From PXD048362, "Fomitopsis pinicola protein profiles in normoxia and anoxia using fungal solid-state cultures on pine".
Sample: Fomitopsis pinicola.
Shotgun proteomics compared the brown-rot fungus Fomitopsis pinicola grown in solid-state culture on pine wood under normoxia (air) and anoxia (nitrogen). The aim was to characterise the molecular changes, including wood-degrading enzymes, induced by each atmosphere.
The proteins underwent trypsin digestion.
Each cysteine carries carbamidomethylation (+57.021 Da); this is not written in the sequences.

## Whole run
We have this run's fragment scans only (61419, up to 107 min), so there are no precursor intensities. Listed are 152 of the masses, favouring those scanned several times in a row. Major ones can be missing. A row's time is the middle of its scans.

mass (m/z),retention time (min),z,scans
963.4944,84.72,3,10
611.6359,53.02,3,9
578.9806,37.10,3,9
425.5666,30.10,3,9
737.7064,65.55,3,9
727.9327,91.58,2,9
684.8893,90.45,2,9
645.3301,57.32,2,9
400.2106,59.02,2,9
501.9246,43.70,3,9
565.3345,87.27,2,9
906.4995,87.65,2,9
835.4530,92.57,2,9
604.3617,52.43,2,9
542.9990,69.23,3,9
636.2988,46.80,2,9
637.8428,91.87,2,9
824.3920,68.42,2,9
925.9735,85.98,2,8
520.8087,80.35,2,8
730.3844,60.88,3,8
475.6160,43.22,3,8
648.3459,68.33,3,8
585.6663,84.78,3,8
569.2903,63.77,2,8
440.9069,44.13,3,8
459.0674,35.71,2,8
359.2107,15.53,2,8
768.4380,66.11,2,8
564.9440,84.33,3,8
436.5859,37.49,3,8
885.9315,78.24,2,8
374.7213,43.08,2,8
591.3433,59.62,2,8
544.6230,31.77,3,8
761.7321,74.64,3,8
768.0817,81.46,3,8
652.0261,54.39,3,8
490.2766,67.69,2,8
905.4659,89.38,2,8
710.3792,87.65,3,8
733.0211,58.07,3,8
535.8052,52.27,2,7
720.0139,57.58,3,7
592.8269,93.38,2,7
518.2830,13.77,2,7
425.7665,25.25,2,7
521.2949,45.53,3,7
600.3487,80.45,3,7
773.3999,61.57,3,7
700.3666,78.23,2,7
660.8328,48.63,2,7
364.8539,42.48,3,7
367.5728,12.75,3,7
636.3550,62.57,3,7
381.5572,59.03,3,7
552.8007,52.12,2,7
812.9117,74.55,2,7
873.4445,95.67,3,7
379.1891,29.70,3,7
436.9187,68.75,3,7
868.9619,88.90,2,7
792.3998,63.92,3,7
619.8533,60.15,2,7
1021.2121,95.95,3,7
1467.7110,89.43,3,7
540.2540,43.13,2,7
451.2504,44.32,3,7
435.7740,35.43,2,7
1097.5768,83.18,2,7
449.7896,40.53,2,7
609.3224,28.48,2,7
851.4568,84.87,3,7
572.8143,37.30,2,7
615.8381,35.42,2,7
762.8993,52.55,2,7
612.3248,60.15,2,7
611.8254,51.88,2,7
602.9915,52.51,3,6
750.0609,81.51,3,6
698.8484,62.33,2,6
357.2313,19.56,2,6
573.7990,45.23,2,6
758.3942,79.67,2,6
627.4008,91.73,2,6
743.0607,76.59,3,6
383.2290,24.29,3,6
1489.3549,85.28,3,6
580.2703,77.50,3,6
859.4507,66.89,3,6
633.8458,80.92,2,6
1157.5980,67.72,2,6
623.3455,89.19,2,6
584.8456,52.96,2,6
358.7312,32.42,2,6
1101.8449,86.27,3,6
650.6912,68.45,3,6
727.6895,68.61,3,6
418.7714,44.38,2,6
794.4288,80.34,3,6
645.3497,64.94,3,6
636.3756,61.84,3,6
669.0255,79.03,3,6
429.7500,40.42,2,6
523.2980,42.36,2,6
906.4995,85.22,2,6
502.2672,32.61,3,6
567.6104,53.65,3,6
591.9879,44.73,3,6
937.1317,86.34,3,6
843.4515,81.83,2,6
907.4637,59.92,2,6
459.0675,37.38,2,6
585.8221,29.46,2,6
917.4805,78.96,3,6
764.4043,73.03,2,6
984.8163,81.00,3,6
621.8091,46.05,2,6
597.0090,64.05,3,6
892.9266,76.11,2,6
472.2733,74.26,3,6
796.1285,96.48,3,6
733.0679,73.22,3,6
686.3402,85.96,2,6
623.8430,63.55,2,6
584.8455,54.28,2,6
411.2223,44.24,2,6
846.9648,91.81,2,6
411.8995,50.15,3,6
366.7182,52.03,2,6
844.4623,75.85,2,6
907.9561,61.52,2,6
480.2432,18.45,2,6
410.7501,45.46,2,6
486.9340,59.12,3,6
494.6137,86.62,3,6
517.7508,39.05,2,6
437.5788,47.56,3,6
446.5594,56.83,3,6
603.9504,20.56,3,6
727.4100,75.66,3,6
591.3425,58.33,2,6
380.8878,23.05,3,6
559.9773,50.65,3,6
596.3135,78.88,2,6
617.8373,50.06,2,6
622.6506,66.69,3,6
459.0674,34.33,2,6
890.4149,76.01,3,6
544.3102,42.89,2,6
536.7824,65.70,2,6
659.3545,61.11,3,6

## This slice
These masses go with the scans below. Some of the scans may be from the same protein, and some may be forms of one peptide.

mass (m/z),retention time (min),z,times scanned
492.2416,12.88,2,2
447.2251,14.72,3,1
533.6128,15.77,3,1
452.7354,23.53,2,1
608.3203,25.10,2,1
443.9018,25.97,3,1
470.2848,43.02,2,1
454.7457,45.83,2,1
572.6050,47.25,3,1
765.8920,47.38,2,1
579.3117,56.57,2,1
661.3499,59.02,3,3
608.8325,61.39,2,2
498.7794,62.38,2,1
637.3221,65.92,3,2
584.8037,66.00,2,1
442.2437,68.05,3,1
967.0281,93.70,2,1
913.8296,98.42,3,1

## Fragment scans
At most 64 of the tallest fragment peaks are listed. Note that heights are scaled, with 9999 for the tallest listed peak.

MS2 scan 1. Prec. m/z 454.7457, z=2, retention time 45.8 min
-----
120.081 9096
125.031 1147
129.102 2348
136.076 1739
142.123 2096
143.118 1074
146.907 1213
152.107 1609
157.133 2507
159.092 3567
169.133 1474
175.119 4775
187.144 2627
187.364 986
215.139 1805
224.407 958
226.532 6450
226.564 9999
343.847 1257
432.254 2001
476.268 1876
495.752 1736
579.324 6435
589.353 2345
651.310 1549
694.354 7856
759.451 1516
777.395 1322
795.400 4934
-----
What it could be:
1) LTDFGLSR - confident, 99%
Peaks accounted for:
120.081: F immonium
694.354: y6
579.324: y5
795.400: y7
175.119: y1
187.144: a2
432.254: y4
215.139: b2
777.395: y7-H2O

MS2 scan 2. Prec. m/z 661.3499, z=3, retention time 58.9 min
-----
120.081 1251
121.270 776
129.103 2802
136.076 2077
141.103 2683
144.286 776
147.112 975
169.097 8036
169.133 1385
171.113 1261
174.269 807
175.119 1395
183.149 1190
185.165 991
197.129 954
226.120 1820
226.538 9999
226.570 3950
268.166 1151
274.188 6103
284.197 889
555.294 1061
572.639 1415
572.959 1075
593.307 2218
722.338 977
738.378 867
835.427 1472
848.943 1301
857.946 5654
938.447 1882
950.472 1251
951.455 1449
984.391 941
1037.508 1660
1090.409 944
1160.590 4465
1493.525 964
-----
What it could be:
1) APVPQSNKPIDLEGFDVR - confident, 99%
Peaks accounted for:
169.097: b2
274.188: y2
857.946: y15 2+
1160.590: y10
141.103: a2
593.307: y5
226.120: PQ internal
835.427: y7
175.119: y1
169.133: PV-CO internal
848.943: y15-H2O 2+
120.081: F immonium
950.472: y8
268.166: b3
722.338: y6
197.129: PV internal

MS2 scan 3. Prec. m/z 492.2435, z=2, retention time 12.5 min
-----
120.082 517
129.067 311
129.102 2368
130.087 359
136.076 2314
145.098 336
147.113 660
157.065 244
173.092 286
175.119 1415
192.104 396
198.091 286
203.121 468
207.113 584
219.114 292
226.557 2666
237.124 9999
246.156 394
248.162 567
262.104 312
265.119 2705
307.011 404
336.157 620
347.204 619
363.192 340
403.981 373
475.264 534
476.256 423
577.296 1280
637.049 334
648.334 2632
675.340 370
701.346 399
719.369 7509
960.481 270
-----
What it could be:
1) TYAATETAR - confident, 99%
Peaks accounted for:
237.124: a2
719.369: y7
265.119: b2
648.334: y6
136.076: Y immonium
175.119: y1
577.296: y5
336.157: b3
347.204: y3
246.156: y2
145.098: AT-CO internal
173.092: AT internal

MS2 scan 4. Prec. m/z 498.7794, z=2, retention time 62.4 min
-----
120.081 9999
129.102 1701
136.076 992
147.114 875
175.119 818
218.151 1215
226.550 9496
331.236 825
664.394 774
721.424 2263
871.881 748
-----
What it could be:
1) GAFGSVFLAK - confident, 99%
Peaks accounted for:
120.081: F immonium
721.424: y7
129.102: y1-H2O
218.151: y2
147.114: y1
331.236: y3
664.394: y6

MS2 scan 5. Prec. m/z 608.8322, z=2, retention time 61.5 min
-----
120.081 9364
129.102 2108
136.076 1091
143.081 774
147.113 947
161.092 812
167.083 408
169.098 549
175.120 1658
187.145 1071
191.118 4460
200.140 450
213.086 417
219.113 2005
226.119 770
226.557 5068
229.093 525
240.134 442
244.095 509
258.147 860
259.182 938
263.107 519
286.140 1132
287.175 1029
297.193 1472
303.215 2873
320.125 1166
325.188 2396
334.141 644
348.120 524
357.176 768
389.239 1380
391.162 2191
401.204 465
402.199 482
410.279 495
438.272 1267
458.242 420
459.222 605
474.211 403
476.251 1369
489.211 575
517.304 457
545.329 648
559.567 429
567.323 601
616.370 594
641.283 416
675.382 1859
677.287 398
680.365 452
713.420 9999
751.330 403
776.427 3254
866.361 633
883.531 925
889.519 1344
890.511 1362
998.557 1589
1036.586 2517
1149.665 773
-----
What it could be:
1) AFDGIPAGVIEK - confident, 99%
Peaks accounted for:
713.420: y7
120.081: F immonium
191.118: a2
325.188: PAGV internal
391.162: b4
129.102: y1-H2O
219.113: b2
998.557: y10
389.239: y3
438.272: PAGVI internal
320.125: FDG internal
286.140: DGI internal
147.113: y1
883.531: y9
258.147: y2-H2O
226.119: PAG internal
545.329: y5
334.141: b3
616.370: y6
169.098: PA internal
Probable second peptide in the scan: STM(ox)GGNLLFLTGTVDKR (3+, m/z 609.32): y1 175.120, y2 303.215, y6 675.382, y7 776.427, y9 1036.586, y10 1149.665

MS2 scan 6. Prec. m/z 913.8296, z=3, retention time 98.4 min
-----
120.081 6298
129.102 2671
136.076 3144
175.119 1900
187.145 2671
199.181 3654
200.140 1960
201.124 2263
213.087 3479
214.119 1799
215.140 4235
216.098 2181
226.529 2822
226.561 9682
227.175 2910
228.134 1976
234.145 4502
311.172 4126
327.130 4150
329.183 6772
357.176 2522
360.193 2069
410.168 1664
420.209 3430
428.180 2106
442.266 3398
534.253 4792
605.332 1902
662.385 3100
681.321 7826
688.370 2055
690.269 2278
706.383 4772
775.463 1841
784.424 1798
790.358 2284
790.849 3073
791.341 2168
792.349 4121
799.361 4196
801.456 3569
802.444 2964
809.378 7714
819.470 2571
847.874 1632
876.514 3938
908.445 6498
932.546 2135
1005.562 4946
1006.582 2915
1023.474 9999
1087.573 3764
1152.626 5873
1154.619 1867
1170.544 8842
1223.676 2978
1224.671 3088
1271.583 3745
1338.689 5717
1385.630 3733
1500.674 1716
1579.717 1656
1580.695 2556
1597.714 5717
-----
What it could be:
1) LLPHSLEFFVPATSLGGVESLIEQR - tentative, 60%
Peaks accounted for:
120.081: F immonium
1087.573: y10
199.181: a2
227.175: b2
175.119: y1
1154.619: b22 2+
Probable second peptide in the scan: LTNLYTLIVNPDNTFDVQFNGESK (3+, m/z 914.79): b2 215.140, y2 234.145, b3 329.183, y4 420.209, b4 442.266, y5 534.253, b5 605.332, y6 681.321, y7 809.378, y8 908.445, b8 932.546, y9 1023.474, y10 1170.544, y11 1271.583, y12 1385.630, y14 1597.714

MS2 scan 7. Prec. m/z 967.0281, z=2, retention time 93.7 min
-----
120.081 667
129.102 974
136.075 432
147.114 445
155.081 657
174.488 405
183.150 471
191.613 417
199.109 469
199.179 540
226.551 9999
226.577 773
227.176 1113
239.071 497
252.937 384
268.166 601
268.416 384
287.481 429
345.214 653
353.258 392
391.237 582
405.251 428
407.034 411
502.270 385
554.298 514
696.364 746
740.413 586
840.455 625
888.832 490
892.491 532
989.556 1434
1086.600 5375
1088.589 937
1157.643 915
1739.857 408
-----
What it could be:
1) ILVDSTFAPPPLQYPFK - confident, 99%
Peaks accounted for:
1086.600: y9
989.556: y8
227.176: b2
129.102: y1-H2O
1157.643: y10
120.081: F immonium
391.237: y3
199.179: a2
892.491: y7
554.298: y4
147.114: y1
136.075: Y immonium
405.251: PPPL internal
502.270: PLQY internal

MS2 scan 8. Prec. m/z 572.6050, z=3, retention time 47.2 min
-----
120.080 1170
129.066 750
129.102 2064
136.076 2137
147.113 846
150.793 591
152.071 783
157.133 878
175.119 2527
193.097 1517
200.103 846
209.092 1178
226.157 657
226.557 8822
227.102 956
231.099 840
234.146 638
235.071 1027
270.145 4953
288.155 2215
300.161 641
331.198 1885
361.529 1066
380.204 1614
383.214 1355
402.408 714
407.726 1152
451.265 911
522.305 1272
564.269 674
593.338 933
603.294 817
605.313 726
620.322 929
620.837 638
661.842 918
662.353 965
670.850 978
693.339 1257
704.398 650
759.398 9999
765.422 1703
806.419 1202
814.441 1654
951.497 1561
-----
What it could be: no confident match

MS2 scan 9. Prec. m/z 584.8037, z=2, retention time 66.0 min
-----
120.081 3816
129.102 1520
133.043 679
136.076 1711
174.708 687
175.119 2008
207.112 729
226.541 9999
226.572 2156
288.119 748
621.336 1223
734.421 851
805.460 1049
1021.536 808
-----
What it could be:
1) FSEALFIADR - confident, 99%
Peaks accounted for:
120.081: F immonium
175.119: y1
621.336: y5
805.460: y7
734.421: y6
1021.536: y9
288.119: SEA internal
207.112: a2

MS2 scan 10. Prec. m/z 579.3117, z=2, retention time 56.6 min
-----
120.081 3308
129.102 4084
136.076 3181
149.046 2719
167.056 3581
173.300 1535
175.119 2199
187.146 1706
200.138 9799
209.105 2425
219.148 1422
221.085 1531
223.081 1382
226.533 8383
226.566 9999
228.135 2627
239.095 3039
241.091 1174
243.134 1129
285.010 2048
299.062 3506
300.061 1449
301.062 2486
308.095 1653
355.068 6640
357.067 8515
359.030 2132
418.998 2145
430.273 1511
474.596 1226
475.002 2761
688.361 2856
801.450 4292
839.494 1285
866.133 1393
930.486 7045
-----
What it could be:
1) NIELEEALAR - confident, 99%
Peaks accounted for:
200.138: a2
930.486: y8
801.450: y7
688.361: y6
228.135: b2
175.119: y1
430.273: y4

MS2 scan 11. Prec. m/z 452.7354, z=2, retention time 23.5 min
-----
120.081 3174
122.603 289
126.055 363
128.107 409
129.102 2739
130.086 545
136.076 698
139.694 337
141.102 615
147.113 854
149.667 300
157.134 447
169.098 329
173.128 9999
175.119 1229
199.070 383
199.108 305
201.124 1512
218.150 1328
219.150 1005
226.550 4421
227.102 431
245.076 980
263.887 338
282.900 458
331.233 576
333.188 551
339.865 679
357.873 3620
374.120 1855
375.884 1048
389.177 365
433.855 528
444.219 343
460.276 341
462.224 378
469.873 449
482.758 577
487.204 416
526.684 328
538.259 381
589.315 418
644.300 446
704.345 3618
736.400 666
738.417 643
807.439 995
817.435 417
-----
What it could be:
1) SIDEEIAK - confident, 99%
Peaks accounted for:
173.128: a2
704.345: y6
129.102: y1-H2O
374.120: DEE internal
201.124: b2
218.150: y2
147.113: y1
331.233: y3
130.086: y1-NH3
589.315: y5
817.435: y7
487.204: IDEE internal
444.219: precursor-NH3 2+
460.276: y4

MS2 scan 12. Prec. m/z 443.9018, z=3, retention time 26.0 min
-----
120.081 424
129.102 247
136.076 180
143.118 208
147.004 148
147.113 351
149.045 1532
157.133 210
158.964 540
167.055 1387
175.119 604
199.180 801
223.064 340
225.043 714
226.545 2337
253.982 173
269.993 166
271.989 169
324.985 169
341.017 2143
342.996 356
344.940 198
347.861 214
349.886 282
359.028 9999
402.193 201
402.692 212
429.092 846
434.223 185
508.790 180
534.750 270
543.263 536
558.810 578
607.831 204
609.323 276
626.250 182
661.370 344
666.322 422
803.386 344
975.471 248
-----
What it could be:
1) ILQTAHADFSAR - fairly confident, 90%
Peaks accounted for:
199.180: a2
175.119: y1
543.263: y10-H2O 2+
120.081: F immonium
666.322: y6
803.386: y7
975.471: y9
402.193: y7 2+

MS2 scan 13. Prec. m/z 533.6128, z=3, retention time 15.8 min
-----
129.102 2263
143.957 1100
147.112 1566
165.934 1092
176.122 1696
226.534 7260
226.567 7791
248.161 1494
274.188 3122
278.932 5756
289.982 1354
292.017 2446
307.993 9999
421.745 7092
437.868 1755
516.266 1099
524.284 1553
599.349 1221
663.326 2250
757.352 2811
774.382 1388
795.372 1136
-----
What it could be:
1) RLQEDDSRPVEVR - fairly confident, 90%
Peaks accounted for:
421.745: y7 2+
274.188: y2
757.352: b6
663.326: b11 2+
599.349: y5

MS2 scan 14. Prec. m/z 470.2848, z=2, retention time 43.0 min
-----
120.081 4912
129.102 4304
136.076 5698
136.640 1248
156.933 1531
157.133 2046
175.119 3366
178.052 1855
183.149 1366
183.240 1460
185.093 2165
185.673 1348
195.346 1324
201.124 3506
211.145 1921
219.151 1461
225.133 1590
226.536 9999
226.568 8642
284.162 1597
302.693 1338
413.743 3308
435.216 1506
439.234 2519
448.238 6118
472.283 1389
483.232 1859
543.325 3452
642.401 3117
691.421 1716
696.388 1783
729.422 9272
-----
What it could be:
1) LPSVAPLSR - confident, 99%
Peaks accounted for:
729.422: y7
543.325: y5
175.119: y1
413.743: y8 2+
211.145: b2
284.162: PSV internal
183.149: a2

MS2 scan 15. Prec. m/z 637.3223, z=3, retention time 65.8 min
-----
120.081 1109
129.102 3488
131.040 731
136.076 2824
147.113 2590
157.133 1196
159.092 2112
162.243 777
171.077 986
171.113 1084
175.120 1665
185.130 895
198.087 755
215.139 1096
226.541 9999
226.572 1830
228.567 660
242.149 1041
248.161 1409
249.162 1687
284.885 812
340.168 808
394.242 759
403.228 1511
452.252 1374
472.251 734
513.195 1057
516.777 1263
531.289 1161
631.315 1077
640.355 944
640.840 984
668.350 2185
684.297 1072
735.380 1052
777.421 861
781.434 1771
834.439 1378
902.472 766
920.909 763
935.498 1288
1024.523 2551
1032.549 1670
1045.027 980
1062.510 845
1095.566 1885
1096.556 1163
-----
What it could be:
1) QSENATALAGWLHQAAGGK - fairly confident, 90%
Peaks accounted for:
129.102: y1-H2O
147.113: y1
1024.523: y10
668.350: y7
159.092: W immonium
1095.566: y11
781.434: y8
403.228: y5
531.289: y6
631.315: precursor-H2O 3+
684.297: b7-H2O
513.195: b5-NH3
242.149: LAG internal
640.355: y13 2+
198.087: b2-H2O

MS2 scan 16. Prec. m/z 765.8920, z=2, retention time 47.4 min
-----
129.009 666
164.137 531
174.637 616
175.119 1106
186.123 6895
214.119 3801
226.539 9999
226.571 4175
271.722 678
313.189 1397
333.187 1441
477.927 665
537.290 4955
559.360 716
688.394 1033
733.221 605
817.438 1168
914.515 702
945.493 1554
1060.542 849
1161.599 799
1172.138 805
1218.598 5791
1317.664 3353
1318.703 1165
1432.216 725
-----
What it could be:
1) NVVGTDQEELIGTR - confident, 99%
Peaks accounted for:
186.123: a2
1218.598: y11
214.119: b2
1317.664: y12
945.493: y8
333.187: y3
313.189: b3
817.438: y7
175.119: y1
688.394: y6
1060.542: y9
559.360: y5

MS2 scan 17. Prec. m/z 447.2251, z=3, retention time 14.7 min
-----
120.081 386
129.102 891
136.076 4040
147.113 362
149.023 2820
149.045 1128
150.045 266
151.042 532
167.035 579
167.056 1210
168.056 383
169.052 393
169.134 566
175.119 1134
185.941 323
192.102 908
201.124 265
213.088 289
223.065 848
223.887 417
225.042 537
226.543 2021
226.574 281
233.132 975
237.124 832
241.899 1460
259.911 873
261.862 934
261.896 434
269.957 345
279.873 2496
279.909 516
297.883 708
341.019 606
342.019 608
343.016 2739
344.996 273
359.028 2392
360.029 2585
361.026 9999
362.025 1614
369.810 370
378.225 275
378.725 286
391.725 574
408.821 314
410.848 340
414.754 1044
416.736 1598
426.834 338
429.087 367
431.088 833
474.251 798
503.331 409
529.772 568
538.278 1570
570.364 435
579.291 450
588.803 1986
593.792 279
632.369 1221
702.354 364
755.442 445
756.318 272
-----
What it could be:
1) YTQDISTRAER - confident, 99%
Peaks accounted for:
136.076: Y immonium
588.803: y10 2+
416.736: y7 2+
538.278: y9 2+
175.119: y1
237.124: a2
474.251: y8 2+
529.772: y9-NH3 2+
702.354: y6-NH3

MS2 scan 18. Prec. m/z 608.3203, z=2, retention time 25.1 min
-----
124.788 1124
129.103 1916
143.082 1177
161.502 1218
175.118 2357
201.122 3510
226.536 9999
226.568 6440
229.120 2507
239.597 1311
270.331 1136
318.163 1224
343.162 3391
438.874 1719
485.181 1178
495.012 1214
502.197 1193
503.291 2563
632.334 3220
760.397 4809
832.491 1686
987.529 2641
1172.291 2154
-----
What it could be:
1) VENLQEGVTAR - confident, 99%
Peaks accounted for:
760.397: y7
201.122: a2
343.162: b3
632.334: y6
987.529: y9
503.291: y5
229.120: b2
175.118: y1

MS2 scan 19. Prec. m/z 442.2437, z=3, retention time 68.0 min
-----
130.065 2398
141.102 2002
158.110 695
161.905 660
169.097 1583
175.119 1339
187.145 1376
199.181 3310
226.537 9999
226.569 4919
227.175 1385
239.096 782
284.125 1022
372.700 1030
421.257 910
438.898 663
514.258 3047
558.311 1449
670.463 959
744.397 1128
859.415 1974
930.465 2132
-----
What it could be:
1) LLAPADWHVFR - confident, 99%
Peaks accounted for:
199.181: a2
514.258: y8 2+
930.465: y7
859.415: y6
558.311: y4
227.175: b2
175.119: y1
744.397: y5
372.700: y5 2+
284.125: PAD internal
421.257: y3

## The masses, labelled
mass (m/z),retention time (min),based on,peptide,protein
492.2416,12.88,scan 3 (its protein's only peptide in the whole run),TYAATETAR,Serine aminopeptidase S33 domain-containing protein (S8EAX6) (rests on one peptide)
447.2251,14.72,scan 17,YTQDISTRAER,Cystathionine gamma-synthase (S8FNA6)
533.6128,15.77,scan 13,RLQEDDSRPVEVR,non-specific serine/threonine protein kinase (S8EK84)
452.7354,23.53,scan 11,SIDEEIAK,DUF962-domain-containing protein (S8FX60)
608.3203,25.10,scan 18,VENLQEGVTAR,Uncharacterized protein (S8DYD0)
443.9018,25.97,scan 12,ILQTAHADFSAR,Uncharacterized protein (S8DYD0)
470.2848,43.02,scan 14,LPSVAPLSR,non-specific serine/threonine protein kinase (S8EK84)
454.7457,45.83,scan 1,LTDFGLSR,non-specific serine/threonine protein kinase (S8EK84)
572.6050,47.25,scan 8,unlabelled,-
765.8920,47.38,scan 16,NVVGTDQEELIGTR,non-specific serine/threonine protein kinase (S8EK84)
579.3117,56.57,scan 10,NIELEEALAR,Uncharacterized protein (S8DYD0)
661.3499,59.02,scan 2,APVPQSNKPIDLEGFDVR,Cystathionine gamma-synthase (S8FNA6)
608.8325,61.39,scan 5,AFDGIPAGVIEK,Cystathionine gamma-synthase (S8FNA6)
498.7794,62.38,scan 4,GAFGSVFLAK,non-specific serine/threonine protein kinase (S8EK84)
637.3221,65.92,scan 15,QSENATALAGWLHQAAGGK,Cystathionine gamma-synthase (S8FNA6)
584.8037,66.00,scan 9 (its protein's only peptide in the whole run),FSEALFIADR,Pre-mRNA-processing protein 45 (S8E6J4) (rests on one peptide)
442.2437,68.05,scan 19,LLAPADWHVFR,non-specific serine/threonine protein kinase (S8EK84)
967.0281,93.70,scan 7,ILVDSTFAPPPLQYPFK,Cystathionine gamma-synthase (S8FNA6)
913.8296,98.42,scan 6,LLPHSLEFFVPATSLGGVESLIEQR (uncertain),"Cystathionine gamma-synthase (S8FNA6), if the peptide is right"

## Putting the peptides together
- Scans 1, 4, 13, 14, 16 and 19: 6 peptides of non-specific serine/threonine protein kinase (FOMPIDRAFT_1046722, S8EK84, Fomitopsis schrenkii). These scans cover residues 535-548, 552-562, 567-579, 1107-1115, 1133-1142 and 1264-1271 of its 1917 residues.
- Scans 2, 5, 7, 15 and 17: 5 peptides of Cystathionine gamma-synthase (FOMPIDRAFT_1117792, S8FNA6, Fomitopsis schrenkii). These scans cover residues 39-56, 66-76, 176-192 and 261-291 of its 397 residues. Scan 6 may belong here too.
- Scans 10, 12 and 18: 3 peptides of Uncharacterized protein (FOMPIDRAFT_1165784, S8DYD0, Fomitopsis schrenkii). These scans cover residues 1437-1448, 1507-1517 and 1528-1537 of its 1893 residues.